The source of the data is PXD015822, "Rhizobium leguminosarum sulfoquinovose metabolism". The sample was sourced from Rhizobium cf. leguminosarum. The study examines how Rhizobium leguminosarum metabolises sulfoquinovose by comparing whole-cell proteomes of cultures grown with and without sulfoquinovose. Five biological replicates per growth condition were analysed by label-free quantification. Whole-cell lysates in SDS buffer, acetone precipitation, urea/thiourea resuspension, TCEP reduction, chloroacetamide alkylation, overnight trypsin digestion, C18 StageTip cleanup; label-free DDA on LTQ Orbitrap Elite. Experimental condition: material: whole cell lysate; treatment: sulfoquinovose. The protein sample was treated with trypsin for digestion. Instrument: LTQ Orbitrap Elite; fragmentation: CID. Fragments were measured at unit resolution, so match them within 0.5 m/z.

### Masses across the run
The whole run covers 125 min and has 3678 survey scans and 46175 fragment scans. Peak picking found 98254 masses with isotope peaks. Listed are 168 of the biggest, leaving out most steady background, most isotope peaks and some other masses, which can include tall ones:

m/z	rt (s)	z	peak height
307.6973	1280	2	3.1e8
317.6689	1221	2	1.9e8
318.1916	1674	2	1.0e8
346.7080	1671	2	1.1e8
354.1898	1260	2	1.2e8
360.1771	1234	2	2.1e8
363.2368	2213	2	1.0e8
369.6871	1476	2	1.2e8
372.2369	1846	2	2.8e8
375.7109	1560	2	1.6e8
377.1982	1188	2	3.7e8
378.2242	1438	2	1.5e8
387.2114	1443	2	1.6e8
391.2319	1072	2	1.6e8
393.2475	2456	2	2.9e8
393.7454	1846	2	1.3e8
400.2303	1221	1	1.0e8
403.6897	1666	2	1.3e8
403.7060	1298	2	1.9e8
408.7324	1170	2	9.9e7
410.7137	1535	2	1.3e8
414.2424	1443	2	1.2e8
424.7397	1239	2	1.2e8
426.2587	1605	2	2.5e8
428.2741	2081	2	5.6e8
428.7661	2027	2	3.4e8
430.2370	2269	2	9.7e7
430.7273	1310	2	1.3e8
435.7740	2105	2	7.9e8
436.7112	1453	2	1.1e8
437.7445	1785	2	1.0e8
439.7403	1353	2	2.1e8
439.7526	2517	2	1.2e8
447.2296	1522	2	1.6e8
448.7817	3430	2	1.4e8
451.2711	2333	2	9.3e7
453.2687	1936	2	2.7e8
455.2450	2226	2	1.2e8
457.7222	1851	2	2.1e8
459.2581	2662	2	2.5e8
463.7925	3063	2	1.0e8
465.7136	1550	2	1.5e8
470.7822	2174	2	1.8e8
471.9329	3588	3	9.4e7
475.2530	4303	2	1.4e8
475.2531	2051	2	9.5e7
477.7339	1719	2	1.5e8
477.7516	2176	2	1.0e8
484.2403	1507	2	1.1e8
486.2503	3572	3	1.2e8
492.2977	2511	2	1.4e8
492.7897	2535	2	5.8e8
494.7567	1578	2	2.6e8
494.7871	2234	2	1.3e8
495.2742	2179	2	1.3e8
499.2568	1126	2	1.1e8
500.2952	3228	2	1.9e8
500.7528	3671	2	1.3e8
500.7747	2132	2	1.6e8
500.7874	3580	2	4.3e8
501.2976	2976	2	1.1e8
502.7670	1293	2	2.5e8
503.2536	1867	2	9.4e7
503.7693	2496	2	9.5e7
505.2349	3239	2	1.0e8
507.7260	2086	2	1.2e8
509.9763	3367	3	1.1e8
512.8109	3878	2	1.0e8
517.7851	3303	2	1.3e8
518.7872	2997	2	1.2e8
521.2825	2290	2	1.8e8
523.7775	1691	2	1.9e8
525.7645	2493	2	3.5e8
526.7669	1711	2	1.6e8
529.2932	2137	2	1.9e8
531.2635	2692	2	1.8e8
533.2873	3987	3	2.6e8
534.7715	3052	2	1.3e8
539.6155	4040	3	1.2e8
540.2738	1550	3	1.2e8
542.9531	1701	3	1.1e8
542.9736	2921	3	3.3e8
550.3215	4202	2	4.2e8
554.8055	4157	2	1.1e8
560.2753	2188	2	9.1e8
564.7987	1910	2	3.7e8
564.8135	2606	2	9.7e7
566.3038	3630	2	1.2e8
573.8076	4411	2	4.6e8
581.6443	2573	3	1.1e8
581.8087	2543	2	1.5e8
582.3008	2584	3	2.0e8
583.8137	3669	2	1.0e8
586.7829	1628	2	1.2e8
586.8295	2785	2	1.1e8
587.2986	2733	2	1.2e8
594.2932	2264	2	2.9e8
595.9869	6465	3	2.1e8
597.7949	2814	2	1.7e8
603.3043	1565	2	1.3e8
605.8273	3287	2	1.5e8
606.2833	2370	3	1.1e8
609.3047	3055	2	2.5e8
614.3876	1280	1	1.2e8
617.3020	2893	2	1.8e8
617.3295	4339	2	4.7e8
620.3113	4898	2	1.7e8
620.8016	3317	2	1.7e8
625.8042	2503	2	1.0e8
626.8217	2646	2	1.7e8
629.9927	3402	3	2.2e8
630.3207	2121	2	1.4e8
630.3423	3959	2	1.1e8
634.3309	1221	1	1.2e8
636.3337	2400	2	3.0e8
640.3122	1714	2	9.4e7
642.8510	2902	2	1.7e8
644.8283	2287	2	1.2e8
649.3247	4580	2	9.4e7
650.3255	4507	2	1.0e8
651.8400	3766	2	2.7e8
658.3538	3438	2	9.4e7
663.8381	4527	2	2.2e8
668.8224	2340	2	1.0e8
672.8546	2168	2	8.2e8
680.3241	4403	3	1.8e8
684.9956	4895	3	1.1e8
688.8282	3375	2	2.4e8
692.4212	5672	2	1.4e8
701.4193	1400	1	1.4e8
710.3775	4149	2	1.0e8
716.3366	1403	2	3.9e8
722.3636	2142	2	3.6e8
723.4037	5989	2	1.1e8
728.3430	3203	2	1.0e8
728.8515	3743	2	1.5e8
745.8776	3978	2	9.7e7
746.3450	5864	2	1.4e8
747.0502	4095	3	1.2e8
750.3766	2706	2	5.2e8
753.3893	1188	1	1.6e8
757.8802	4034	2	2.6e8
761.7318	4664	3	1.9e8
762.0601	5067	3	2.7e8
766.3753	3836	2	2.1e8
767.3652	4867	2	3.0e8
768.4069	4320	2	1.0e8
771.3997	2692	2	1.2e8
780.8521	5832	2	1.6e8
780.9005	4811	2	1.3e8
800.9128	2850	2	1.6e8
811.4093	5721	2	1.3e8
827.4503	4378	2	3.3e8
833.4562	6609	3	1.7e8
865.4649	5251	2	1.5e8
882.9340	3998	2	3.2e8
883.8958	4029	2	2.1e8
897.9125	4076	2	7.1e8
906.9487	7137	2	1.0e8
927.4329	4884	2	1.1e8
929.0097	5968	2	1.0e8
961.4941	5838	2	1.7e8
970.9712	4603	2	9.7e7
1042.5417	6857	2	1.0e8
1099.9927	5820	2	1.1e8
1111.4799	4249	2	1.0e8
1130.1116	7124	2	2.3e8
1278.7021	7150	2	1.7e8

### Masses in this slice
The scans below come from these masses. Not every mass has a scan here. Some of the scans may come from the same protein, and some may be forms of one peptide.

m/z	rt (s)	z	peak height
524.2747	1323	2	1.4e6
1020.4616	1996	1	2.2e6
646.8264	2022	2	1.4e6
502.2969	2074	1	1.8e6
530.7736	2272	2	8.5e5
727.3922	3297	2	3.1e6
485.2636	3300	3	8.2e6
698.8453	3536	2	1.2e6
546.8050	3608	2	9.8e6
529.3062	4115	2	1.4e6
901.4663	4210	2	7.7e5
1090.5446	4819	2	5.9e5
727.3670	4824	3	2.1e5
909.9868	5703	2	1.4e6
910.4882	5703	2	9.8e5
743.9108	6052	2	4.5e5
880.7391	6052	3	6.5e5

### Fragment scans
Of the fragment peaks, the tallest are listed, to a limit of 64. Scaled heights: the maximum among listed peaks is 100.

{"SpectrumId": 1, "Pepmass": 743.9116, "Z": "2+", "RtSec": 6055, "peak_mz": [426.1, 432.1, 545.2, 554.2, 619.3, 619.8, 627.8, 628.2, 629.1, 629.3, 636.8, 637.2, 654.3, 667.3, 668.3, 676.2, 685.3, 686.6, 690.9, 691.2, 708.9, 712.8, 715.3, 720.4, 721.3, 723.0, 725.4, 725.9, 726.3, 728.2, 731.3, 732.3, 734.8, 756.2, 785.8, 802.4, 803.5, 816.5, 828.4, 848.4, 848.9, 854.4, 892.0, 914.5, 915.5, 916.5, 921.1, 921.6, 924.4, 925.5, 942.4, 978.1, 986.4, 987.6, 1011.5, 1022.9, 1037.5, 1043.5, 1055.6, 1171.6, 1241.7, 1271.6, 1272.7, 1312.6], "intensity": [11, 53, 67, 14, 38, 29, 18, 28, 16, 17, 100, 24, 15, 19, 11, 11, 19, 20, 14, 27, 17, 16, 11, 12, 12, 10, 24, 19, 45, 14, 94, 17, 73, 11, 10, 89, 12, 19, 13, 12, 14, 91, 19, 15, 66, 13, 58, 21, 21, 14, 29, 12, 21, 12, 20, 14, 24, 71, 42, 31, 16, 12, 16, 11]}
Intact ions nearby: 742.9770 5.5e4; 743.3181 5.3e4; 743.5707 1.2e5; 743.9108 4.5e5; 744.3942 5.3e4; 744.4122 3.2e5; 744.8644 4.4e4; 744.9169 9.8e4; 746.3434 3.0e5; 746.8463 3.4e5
Fragment assignments:
- y3 +WAR, 432.1
- y4 +L, 545.2
- y5 +W, 731.3
- y6 +A, 802.4
- y7 +L, 915.5
- y8 +A, 986.4
- y9 +G, 1043.5
- y10 +Q, 1171.6
- y11 +T, 1272.7
- y11^2, 636.8
- b7, 685.3
- b8 +A, 756.2
- b9 +W, 942.4
- b10 +L, 1055.6
- b11 +W, 1241.7
- b12 +A, 1312.6
- b4-18, 426.1
- b6-18, 554.2
- b7-18, 667.3
- b9-18, 924.4
- b10-18, 1037.5
- precursor-18^2, 734.8
- y5 isotope, 732.3
- y6 isotope, 803.5
- y7 isotope, 916.5
- b9-18 isotope, 925.5
- y8 isotope, 987.6
Best match: TLTQGALAWLWAR
Match probability: 0.99
From: Aldo/keto reductase (B5P46_10380, A0A4Q1UBT1, Rhizobium leguminosarum)

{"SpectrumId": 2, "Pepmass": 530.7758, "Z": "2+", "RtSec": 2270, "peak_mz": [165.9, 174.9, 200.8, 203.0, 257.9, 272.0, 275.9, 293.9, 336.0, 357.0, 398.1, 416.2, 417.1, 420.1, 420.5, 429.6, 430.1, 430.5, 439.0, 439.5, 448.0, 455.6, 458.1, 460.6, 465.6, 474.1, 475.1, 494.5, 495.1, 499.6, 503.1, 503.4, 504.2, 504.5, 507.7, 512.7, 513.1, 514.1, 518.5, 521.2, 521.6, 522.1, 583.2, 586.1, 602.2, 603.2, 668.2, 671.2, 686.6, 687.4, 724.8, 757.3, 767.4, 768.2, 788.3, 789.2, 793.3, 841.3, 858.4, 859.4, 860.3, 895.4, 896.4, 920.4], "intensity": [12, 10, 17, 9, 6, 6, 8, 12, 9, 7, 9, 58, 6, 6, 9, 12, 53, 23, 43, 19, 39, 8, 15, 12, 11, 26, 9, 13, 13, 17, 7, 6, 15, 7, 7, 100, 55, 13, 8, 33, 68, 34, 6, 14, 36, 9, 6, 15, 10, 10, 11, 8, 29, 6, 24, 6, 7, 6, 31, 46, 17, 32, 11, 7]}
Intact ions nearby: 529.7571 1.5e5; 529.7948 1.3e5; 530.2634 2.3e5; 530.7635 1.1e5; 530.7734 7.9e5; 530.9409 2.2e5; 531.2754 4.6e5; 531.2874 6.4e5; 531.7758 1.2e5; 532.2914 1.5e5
Fragment assignments:
- y2 +PR, 272.0
- y4 +SV, 458.1
- y7 +VAE, 757.3
- y8 +T, 858.4
- y8^2, 430.1
- b2 +MA, 203.0
- b5 +TVA, 474.1
- y8-17, 841.3
- a3, 275.9
- y1 or a2, 174.9
- precursor-18^2, 521.6
- b5 isotope, 475.1
Best match: MATVAESVPR
Match probability: 0.55
Close rivals: none of these 0.45
From: Fosmidomycin resistance protein (A4U53_16795, A0A179BWY5, Rhizobium leguminosarum), if the peptide is right

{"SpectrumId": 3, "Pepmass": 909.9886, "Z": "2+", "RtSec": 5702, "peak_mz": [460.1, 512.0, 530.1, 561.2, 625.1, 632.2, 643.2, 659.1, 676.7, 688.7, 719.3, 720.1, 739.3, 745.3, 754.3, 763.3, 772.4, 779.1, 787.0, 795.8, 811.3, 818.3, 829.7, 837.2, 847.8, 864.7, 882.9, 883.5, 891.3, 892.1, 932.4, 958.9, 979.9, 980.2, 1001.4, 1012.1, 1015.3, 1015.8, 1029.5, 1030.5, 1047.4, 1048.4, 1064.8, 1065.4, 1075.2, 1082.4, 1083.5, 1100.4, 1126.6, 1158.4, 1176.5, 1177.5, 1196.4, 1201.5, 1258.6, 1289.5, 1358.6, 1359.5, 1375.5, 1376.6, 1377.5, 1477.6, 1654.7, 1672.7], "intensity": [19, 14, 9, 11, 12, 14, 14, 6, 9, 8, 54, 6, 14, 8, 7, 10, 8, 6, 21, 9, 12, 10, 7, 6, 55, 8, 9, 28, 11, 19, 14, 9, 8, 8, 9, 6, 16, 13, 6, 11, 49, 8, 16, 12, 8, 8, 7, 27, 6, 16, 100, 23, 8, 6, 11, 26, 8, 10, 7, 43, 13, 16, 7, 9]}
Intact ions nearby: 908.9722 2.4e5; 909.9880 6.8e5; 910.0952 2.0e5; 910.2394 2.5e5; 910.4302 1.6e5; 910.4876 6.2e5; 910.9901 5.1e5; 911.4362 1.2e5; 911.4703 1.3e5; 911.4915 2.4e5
Fragment assignments:
- y4, 460.1
- y5 +T, 561.2
- y6 +A, 632.2
- y7 +S, 719.3
- y8 +V, 818.3
- y9 +N, 932.4
- y10 +D, 1047.4
- y11 +E, 1176.5
- y12 +I, 1289.5
- y13 +S, 1376.6
- y13^2, 688.7
- y14 +T, 1477.6
- y14^2, 739.3
- y15^2 +I, 795.8
- b5, 530.1
- b6 +I, 643.2
- b7 +E, 772.4
- b9 +DN, 1001.4
- b10 +V, 1100.4
- b12 +SA, 1258.6
- b13 +T, 1359.5
- b16 +SLI, 1672.7
- y10-18, 1029.5
- y10-17, 1030.5
- y11-18, 1158.4
- y13-18, 1358.6
- y15-18^2, 787.0
- b5-18, 512.0
- b6-18, 625.1
- b7-18, 754.3
- b10-18, 1082.4
- b16-18, 1654.7
- y7 isotope, 720.1
- y10 isotope, 1048.4
- y11 isotope, 1177.5
- y13 isotope, 1377.5
Best match: IDITSIEDNVSATSLIK
Match probability: 0.75
Close rivals: IEVTSIEDNVSATSLIK 0.20
The fragments do not clearly separate these candidates.
From: ABC transporter substrate-binding protein (HLI17_11970, A0A7Y2R476, Rhizobium laguerreae), if the peptide is right

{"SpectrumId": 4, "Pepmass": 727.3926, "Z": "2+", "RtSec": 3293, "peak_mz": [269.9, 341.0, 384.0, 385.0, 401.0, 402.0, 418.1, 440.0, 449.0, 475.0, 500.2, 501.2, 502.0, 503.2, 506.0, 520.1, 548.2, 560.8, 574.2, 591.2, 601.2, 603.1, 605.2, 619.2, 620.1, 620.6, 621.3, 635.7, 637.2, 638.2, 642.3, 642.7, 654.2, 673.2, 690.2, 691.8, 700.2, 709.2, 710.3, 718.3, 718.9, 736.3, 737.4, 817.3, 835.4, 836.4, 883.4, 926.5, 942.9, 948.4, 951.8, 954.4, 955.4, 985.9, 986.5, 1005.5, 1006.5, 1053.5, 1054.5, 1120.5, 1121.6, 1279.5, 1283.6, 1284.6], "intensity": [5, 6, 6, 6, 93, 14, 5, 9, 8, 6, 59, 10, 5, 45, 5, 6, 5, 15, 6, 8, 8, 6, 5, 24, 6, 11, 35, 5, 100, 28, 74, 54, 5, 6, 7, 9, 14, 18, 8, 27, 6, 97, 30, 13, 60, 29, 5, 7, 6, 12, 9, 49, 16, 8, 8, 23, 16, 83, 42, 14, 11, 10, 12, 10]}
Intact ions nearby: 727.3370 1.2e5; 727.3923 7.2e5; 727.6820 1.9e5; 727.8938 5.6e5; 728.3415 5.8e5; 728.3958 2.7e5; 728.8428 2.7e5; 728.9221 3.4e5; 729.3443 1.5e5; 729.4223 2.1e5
Fragment assignments:
- y3 +PER, 401.0
- y4 +V, 500.2
- y5 +H, 637.2
- y6 +V, 736.3
- y7 +V, 835.4
- y7^2, 418.1
- y8 +L, 948.4
- y9 +G, 1005.5
- y9^2, 503.2
- y10 +D, 1120.5
- y10^2, 560.8
- y11 +Y, 1283.6
- y11^2, 642.3
- y12^2 +V, 691.8
- b4, 449.0
- b5 +G, 506.0
- b6 +L, 619.2
- b8 +VV, 817.3
- b9 +H, 954.4
- b10 +V, 1053.5
- b12 +PE, 1279.5
- b6-18, 601.2
- b7-18, 700.2
- a6, 591.2
- a7, 690.2
- a9, 926.5
- y3 isotope, 402.0
- y4 isotope, 501.2
- y5 isotope, 638.2
- y6 isotope, 737.4
- y7 isotope, 836.4
- b9 isotope, 955.4
- y9 isotope, 1006.5
- b10 isotope, 1054.5
- y10 isotope, 1121.6
- y11 isotope, 1284.6
Best match: AVYDGLVVHVPER
Match probability: 0.99
From: (2Fe-2S)-binding protein (carAc, A0A154ICT9, Rhizobium leguminosarum)

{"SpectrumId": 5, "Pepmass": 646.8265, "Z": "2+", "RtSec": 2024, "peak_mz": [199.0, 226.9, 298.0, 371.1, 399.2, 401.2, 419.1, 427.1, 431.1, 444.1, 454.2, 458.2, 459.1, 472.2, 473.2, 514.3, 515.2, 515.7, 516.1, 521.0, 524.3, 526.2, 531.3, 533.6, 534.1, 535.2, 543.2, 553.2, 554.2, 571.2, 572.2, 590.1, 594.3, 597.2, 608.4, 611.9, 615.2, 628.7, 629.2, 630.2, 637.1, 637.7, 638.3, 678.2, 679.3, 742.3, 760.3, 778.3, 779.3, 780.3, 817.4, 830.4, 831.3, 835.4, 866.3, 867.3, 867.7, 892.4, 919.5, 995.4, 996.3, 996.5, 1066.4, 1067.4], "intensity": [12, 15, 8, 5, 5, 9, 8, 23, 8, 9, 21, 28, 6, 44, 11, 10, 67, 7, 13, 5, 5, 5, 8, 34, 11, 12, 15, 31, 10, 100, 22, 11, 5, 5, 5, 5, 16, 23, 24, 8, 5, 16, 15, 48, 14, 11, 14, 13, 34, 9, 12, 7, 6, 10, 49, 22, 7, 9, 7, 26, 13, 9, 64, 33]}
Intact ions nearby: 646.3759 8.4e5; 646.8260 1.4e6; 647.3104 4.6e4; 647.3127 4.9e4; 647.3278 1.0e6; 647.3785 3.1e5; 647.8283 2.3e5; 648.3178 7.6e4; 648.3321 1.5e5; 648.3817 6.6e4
Fragment assignments:
- y3 +PER, 401.2
- y4 +G, 458.2
- y5 +G, 515.2
- y6 +Y, 678.2
- y7 +T, 779.3
- y8 +S, 866.3
- y9 +E, 995.4
- y10 +A, 1066.4
- y10^2, 533.6
- y11^2 +L, 590.1
- b4, 427.1
- b5 +S, 514.3
- b6 +T, 615.2
- b7 +Y, 778.3
- b8 +G, 835.4
- b9 +G, 892.4
- b6-18, 597.2
- b7-18, 760.3
- b8-18, 817.4
- a4, 399.2
- precursor-18^2, 637.7
- y4 isotope, 459.1
- y6 isotope, 679.3
- y7 isotope, 780.3
- y8 isotope, 867.3
- y9 isotope, 996.3
- y10 isotope, 1067.4
Best match: LLAESTYGGPER
Match probability: 0.99
From: ABC transporter substrate-binding protein (HLI17_11970, A0A7Y2R476, Rhizobium laguerreae)

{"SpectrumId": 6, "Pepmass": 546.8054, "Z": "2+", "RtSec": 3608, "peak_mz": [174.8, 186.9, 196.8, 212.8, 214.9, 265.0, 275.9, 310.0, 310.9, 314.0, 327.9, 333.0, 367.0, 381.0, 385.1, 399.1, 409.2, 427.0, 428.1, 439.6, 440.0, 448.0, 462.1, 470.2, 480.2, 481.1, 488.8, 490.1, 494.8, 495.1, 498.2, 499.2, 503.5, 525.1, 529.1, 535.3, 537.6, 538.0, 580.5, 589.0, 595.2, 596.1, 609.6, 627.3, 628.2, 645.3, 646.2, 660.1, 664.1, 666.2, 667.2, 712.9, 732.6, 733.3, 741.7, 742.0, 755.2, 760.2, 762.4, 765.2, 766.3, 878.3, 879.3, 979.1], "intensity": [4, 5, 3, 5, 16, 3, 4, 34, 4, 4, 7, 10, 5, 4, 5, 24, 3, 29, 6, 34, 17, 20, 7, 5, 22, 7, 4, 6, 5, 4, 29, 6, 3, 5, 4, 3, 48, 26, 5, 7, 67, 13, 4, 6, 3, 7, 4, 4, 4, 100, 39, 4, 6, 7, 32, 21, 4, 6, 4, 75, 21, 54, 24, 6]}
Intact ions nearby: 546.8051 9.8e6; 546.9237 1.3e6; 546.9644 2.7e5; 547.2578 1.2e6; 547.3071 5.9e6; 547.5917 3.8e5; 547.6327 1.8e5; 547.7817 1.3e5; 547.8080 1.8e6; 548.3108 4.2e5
Fragment assignments:
- y1 +R, 174.8
- y2 +T, 275.9
- y3 +G, 333.0
- y4 +D, 448.0
- y5 +F, 595.2
- y6 +A, 666.2
- y7 +V, 765.2
- y8 +I, 878.3
- y8^2, 439.6
- y9^2 +T, 490.1
- b2 +LT, 214.9
- b4 +IV, 427.0
- b5 +A, 498.2
- b6 +F, 645.3
- b7 +D, 760.2
- b3-18, 310.0
- b4-18, 409.2
- b5-18, 480.2
- b6-18, 627.3
- a2, 186.9
- a4, 399.1
- a5, 470.2
- precursor-18^2, 537.6
- b4 isotope, 428.1
- b5-18 isotope, 481.1
- b5 isotope, 499.2
- y5 isotope, 596.1
- b6-18 isotope, 628.2
- b6 isotope, 646.2
- y6 isotope, 667.2
- y7 isotope, 766.3
- y8 isotope, 879.3
Best match: LTIVAFDGTR
Match probability: 0.99
From: (2Fe-2S)-binding protein (carAc, A0A154ICT9, Rhizobium leguminosarum)

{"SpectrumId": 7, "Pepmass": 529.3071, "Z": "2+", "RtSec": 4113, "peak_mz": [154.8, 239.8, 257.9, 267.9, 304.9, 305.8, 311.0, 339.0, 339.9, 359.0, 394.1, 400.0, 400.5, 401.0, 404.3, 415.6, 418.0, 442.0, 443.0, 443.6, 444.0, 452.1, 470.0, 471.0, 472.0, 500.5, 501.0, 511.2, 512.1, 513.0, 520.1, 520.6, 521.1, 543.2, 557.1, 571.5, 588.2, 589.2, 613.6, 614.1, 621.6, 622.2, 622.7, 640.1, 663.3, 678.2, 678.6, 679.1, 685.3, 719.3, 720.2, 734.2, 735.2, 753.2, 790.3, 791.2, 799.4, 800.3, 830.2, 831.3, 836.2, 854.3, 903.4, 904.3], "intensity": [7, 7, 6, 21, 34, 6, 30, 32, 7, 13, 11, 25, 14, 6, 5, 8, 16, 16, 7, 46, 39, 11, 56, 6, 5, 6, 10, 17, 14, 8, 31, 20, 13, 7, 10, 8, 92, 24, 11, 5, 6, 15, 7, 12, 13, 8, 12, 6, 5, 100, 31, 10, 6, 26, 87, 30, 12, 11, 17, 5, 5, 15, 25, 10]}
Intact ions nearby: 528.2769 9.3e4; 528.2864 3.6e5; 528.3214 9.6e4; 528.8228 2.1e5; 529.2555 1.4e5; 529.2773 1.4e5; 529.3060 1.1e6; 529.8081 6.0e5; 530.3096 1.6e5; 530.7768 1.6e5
Fragment assignments:
- y3 +TGK, 304.9
- y4 +L, 418.0
- y6 +GL, 588.2
- y7 +M, 719.3
- y8 +A, 790.3
- y9 +L, 903.4
- y10^2 +P, 500.5
- b2 +GP, 154.8
- b3 +L, 267.9
- b4 +A, 339.0
- b5 +M, 470.0
- b7 +GL, 640.1
- b8 +L, 753.2
- b9 +T, 854.3
- y4-18, 400.0
- b7-18, 622.2
- b9-18, 836.2
- a3, 239.8
- a4, 311.0
- a5, 442.0
- b5-18 or y9^2, 452.1
- precursor-18^2, 520.1
- b5 isotope, 471.0
- y6 isotope, 589.2
- y7 isotope, 720.2
- y8 isotope, 791.2
- y9 isotope, 904.3
Best match: GPLAMGLLTGK
Match probability: 0.99
From: Aldo/keto reductase (B5P46_10380, A0A4Q1UBT1, Rhizobium leguminosarum)

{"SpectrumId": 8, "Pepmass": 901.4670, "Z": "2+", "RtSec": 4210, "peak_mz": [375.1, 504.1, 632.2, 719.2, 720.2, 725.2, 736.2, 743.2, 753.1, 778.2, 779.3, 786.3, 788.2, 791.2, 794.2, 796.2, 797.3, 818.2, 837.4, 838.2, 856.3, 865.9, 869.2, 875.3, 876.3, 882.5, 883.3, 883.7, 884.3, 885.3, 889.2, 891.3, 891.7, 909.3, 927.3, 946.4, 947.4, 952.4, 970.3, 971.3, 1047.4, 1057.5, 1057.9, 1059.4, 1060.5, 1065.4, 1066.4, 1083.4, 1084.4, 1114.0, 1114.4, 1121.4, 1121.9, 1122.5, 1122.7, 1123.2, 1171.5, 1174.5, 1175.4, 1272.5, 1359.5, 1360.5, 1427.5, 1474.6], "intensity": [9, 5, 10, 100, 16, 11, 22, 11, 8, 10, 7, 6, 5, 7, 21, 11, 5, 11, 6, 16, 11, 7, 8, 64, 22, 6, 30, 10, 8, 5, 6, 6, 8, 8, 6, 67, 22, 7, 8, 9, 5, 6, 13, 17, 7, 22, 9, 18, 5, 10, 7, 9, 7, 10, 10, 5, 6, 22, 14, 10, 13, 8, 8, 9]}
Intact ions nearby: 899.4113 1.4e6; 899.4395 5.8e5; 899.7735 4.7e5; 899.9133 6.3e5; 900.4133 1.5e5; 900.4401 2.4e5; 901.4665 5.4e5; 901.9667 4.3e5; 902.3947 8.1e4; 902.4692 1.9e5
Fragment assignments:
- y3 +SLR, 375.1
- y4 +E, 504.1
- y5 +Q, 632.2
- y6 +S, 719.2
- y7 +V, 818.2
- y8 +G, 875.3
- y9 +A, 946.4
- y10 +I, 1059.4
- y11 +D, 1174.5
- y13 +GQ, 1359.5
- y14 +D, 1474.6
- y15^2 +I, 794.2
- b7, 743.2
- b8 +I, 856.3
- b9 +A, 927.3
- b11 +GV, 1083.4
- b14 +SQE, 1427.5
- b7-18, 725.2
- b8-18, 838.2
- b9-18, 909.3
- b11-18, 1065.4
- y6 isotope, 720.2
- y8 isotope, 876.3
- y9 isotope, 947.4
- y10 isotope, 1060.5
- b11 isotope, 1084.4
- y11 isotope, 1175.4
- y13 isotope, 1360.5
Best match: ITIDGQDIAGVSQESLR
Match probability: 0.99
From: ATP-binding cassette domain-containing protein (A4U53_02300, A0A179BRQ1, Rhizobium leguminosarum)

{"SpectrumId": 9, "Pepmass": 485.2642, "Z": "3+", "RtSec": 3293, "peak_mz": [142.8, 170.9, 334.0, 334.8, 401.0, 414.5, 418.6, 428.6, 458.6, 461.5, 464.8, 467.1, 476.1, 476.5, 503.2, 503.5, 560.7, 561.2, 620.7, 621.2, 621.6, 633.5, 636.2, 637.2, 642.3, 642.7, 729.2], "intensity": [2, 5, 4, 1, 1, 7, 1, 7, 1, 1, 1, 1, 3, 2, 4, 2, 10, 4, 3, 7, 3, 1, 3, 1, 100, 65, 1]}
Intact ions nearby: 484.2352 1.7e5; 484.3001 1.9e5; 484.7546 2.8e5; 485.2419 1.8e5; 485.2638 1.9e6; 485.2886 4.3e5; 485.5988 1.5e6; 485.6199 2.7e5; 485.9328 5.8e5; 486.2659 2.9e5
The same neutral mass as scan 4, in a different charge state and at about the same time. Recurring here: that scan's y9^2, y10^2 and y11^2.
Fragment assignments:
- y9^2, 503.2
- y10^2 +D, 560.7
- y11^2 +Y, 642.3
- y11^3, 428.6
- b2 +AV, 170.9
- b3 +Y, 334.0
- a2, 142.8
Best match: AVYDGLVVHVPER
Match probability: 0.99
From: (2Fe-2S)-binding protein (carAc, A0A154ICT9, Rhizobium leguminosarum)

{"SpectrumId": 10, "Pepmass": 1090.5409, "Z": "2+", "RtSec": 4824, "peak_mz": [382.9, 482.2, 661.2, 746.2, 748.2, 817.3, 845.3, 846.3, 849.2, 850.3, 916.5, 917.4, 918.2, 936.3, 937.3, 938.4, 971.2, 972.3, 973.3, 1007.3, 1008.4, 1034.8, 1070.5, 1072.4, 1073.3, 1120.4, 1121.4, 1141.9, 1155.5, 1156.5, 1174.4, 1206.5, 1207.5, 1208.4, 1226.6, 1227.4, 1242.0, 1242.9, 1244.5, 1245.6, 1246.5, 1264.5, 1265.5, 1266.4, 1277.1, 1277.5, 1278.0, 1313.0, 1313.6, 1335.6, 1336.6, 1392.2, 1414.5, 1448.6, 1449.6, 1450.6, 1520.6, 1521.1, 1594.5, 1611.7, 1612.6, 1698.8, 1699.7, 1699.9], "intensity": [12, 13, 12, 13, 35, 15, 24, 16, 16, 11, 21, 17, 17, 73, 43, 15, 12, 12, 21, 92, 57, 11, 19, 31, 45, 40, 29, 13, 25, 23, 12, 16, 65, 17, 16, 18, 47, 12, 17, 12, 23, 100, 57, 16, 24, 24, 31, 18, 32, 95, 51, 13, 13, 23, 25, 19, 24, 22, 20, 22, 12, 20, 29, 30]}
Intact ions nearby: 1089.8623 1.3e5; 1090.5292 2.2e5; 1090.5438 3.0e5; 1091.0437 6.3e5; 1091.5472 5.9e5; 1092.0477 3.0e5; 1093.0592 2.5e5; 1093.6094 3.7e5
Fragment assignments:
- y6, 661.2
- y7 +S, 748.2
- y8 +T, 849.2
- y9 +S, 936.3
- y10 +A, 1007.3
- y11 +I, 1120.4
- y12 +S, 1207.5
- y13 +G, 1264.5
- y14 +A, 1335.6
- y15 +L, 1448.6
- y16 +Y, 1611.7
- y17 +S, 1698.8
- b5, 482.2
- b8 +SYL, 845.3
- b9 +A, 916.5
- b10 +G, 973.3
- b13 +SIA, 1244.5
- y13-18, 1246.5
- b12-18, 1155.5
- b13-18, 1226.6
- b14-18, 1313.6
- a8, 817.3
- b8 isotope, 846.3
- y8 isotope, 850.3
- y9 isotope, 937.3
- y10 isotope, 1008.4
- y11 isotope, 1121.4
- b12-18 isotope, 1156.5
- y12 isotope, 1208.4
- b13 isotope, 1245.6
- y13 isotope, 1265.5
- y14 isotope, 1336.6
- y15 isotope, 1449.6
- y16 isotope, 1612.6
Best match: VPDAVSYLAGSIASTSSNAQNK
Match probability: 0.99
From: ABC transporter substrate-binding protein (HLI17_11970, A0A7Y2R476, Rhizobium laguerreae)

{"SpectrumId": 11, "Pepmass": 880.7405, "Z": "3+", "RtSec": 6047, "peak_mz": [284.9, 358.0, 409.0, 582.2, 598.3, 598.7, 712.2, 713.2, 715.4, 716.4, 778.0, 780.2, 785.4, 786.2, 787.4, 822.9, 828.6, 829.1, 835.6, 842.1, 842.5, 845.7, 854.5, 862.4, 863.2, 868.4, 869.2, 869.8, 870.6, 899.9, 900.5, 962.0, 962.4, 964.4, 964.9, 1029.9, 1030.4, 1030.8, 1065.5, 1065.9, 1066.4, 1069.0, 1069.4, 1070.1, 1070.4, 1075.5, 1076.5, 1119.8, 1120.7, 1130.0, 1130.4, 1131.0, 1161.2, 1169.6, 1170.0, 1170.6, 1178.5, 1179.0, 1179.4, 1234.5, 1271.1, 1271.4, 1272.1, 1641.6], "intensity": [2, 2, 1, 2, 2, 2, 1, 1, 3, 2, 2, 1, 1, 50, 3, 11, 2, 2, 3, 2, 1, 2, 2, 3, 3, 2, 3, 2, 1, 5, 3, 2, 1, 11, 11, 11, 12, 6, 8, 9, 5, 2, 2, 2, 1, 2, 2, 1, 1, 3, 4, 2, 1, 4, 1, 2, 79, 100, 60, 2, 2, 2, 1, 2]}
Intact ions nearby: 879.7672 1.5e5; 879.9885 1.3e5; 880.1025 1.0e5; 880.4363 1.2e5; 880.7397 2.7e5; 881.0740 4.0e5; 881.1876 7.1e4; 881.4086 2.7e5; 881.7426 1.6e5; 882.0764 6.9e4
Fragment assignments:
- y6, 715.4
- y13^2, 778.0
- y14^2 +D, 835.6
- y15^2 +E, 899.9
- y16^2 +E, 964.4
- y17^2 +M, 1030.4
- y18^2 +A, 1065.9
- y19^2 +E, 1130.0
- y20^2 +P, 1179.0
- y20^3, 786.2
- b3 +VGQ, 284.9
- y20-18^2, 1169.6
- y6 isotope, 716.4
Best match: VGQPEAMEEDMLDFAFDVRPTSR
Match probability: 0.99
From: (2Fe-2S)-binding protein (carAc, A0A154ICT9, Rhizobium leguminosarum)

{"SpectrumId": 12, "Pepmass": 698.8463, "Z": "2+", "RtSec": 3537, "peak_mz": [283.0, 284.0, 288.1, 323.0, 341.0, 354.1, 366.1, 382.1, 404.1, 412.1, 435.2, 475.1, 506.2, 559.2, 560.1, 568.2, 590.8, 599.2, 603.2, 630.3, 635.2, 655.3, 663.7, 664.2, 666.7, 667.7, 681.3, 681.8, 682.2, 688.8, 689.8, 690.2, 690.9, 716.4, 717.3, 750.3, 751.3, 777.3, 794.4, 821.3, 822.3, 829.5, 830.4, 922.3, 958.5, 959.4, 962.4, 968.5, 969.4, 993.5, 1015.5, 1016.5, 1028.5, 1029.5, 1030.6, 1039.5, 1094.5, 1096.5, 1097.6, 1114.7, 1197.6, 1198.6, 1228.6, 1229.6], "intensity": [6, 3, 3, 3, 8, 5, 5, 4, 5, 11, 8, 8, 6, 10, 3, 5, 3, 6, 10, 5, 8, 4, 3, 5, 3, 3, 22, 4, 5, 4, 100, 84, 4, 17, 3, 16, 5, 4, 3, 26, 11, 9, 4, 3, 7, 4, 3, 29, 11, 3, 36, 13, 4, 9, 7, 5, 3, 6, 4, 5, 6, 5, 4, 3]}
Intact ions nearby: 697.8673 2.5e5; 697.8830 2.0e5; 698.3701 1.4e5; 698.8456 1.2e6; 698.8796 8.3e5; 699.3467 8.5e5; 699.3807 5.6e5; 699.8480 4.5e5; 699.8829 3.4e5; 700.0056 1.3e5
Fragment assignments:
- y2 +IR, 288.1
- y3 +F, 435.2
- y4 +A, 506.2
- y5 +E, 635.2
- y6 +D, 750.3
- y7 +A, 821.3
- y8 +F, 968.5
- y9 +A, 1039.5
- y10 +G, 1096.5
- y11 +T, 1197.6
- y11^2, 599.2
- b10, 962.4
- b3-18, 283.0
- b4-17, 341.0
- b5-17, 412.1
- b6-17, 559.2
- b7-17, 630.3
- precursor-18^2, 689.8
- b6-17 isotope, 560.1
- y6 isotope, 751.3
- y7 isotope, 822.3
- y8 isotope, 969.4
- y10 isotope, 1097.6
- y11 isotope, 1198.6
Best match: QATGAFADEAFIR
Match probability: 0.99
From: Aldo/keto reductase (B5P46_10380, A0A4Q1UBT1, Rhizobium leguminosarum)

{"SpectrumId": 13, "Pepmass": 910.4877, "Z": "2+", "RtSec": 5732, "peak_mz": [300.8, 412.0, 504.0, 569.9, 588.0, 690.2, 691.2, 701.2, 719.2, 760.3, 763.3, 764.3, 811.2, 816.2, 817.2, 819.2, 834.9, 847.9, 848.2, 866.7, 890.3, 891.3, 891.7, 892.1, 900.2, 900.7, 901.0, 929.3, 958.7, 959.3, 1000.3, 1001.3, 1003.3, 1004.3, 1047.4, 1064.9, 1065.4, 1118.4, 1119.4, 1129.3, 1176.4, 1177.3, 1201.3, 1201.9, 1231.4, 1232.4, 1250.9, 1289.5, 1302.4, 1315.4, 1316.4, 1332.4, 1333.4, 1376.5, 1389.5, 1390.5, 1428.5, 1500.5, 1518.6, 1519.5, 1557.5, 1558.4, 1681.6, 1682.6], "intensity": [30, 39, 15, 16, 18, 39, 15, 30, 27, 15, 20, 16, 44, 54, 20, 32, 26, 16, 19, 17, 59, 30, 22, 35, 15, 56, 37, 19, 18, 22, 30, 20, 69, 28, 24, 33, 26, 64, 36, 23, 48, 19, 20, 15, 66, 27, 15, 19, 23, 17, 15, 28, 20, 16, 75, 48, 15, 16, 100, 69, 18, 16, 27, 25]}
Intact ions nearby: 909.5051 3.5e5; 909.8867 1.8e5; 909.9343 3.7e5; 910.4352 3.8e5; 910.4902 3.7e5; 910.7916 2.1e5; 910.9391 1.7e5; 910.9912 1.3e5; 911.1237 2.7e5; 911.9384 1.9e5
Fragment assignments:
- y7, 719.2
- y10 +DNV, 1047.4
- y11 +E, 1176.4
- y12 +I, 1289.5
- y13 +S, 1376.5
- b14-18, 1428.5
- precursor-18^2, 900.7
- y11 isotope, 1177.3
Best match: IDITSIEDNVSATSLIK isolated at M+1
Match probability: 0.40
Close rivals: IEVTSIEDNVSATSLIK isolated at M+1 0.30; none of these 0.30
The fragments do not clearly separate these candidates.
From: ABC transporter substrate-binding protein (HLI17_11970, A0A7Y2R476, Rhizobium laguerreae), if the peptide is right

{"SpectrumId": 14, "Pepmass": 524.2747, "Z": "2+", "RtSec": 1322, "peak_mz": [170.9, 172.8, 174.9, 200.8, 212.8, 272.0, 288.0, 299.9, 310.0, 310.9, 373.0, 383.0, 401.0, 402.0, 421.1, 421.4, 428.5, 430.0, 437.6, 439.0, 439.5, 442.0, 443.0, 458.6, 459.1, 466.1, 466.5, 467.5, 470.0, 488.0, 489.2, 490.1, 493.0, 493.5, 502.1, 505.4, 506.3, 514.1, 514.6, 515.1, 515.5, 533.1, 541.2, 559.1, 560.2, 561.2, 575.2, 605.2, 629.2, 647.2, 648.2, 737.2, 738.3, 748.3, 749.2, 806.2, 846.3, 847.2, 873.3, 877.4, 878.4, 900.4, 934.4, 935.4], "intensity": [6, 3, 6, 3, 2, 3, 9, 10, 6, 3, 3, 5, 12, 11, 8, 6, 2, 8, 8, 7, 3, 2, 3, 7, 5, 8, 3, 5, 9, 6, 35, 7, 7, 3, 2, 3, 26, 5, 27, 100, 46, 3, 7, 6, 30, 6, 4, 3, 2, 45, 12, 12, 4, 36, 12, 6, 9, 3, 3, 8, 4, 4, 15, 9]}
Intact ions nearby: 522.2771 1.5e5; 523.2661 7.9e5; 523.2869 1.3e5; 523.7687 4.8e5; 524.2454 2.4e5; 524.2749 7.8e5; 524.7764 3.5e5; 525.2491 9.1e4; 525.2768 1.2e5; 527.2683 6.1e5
Fragment assignments:
- y1 +R, 174.9
- y2 +I, 288.0
- y4 +SN, 489.2
- y5 +A, 560.2
- y6 +S, 647.2
- y7 +T, 748.3
- y8 +E, 877.4
- y9 +G, 934.4
- b3 +IGE, 299.9
- b4 +T, 401.0
- b5 +S, 488.0
- b6 +A, 559.1
- b9 +SNI, 873.3
- b4-18, 383.0
- b5-18, 470.0
- b6-18, 541.2
- a4, 373.0
- precursor-18^2, 515.1
- y4 isotope, 490.1
- y5 isotope, 561.2
- y6 isotope, 648.2
- y7 isotope, 749.2
- y8 isotope, 878.4
- y9 isotope, 935.4
Best match: IGETSASNIR
Match probability: 0.99
From: tRNA (guanine-N(7)-)-methyltransferase (trmB, A0A7Y2W4N1, Rhizobium laguerreae)

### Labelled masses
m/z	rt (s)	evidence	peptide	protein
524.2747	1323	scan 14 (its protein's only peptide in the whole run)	IGETSASNIR	trmB (rests on one peptide)
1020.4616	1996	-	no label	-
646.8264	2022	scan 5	LLAESTYGGPER	ABC transporter substrate-binding protein (A0A7Y2R476)
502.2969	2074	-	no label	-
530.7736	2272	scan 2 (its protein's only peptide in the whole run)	MATVAESVPR (uncertain)	Fosmidomycin resistance protein (A0A179BWY5), if the peptide is right (rests on one peptide)
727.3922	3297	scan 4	AVYDGLVVHVPER	carAc
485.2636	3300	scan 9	AVYDGLVVHVPER	carAc
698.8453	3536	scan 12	QATGAFADEAFIR	Aldo/keto reductase (A0A4Q1UBT1)
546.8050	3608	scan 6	LTIVAFDGTR	carAc
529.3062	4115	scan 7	GPLAMGLLTGK	Aldo/keto reductase (A0A4Q1UBT1)
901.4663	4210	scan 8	ITIDGQDIAGVSQESLR	ATP-binding cassette domain-containing protein (A0A179BRQ1)
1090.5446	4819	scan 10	VPDAVSYLAGSIASTSSNAQNK	ABC transporter substrate-binding protein (A0A7Y2R476)
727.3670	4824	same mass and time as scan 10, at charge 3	VPDAVSYLAGSIASTSSNAQNK	ABC transporter substrate-binding protein (A0A7Y2R476)
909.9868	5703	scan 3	IDITSIEDNVSATSLIK (uncertain)	ABC transporter substrate-binding protein (A0A7Y2R476), if the peptide is right
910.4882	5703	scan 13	IDITSIEDNVSATSLIK isolated at M+1 (only a guess)	ABC transporter substrate-binding protein (A0A7Y2R476), if the peptide is right
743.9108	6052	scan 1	TLTQGALAWLWAR	Aldo/keto reductase (A0A4Q1UBT1)
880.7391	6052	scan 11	VGQPEAMEEDMLDFAFDVRPTSR	carAc

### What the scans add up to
- Scans 1, 7 and 12: 3 peptides of Aldo/keto reductase (B5P46_10380, A0A4Q1UBT1, Rhizobium leguminosarum). These scans cover residues 106-118, 217-227 and 276-288 of its 331 residues.
- Scans 4, 6, 9 and 11: 3 peptides of (2Fe-2S)-binding protein (carAc, A0A154ICT9, Rhizobium leguminosarum). These scans cover residues 4-13, 61-83 and 92-104 of its 106 residues.
- Scans 5 and 10: 2 peptides of ABC transporter substrate-binding protein (HLI17_11970, A0A7Y2R476, Rhizobium laguerreae). These scans cover residues 371-382 and 444-465 of its 544 residues. Scans 3 and 13 may belong here too.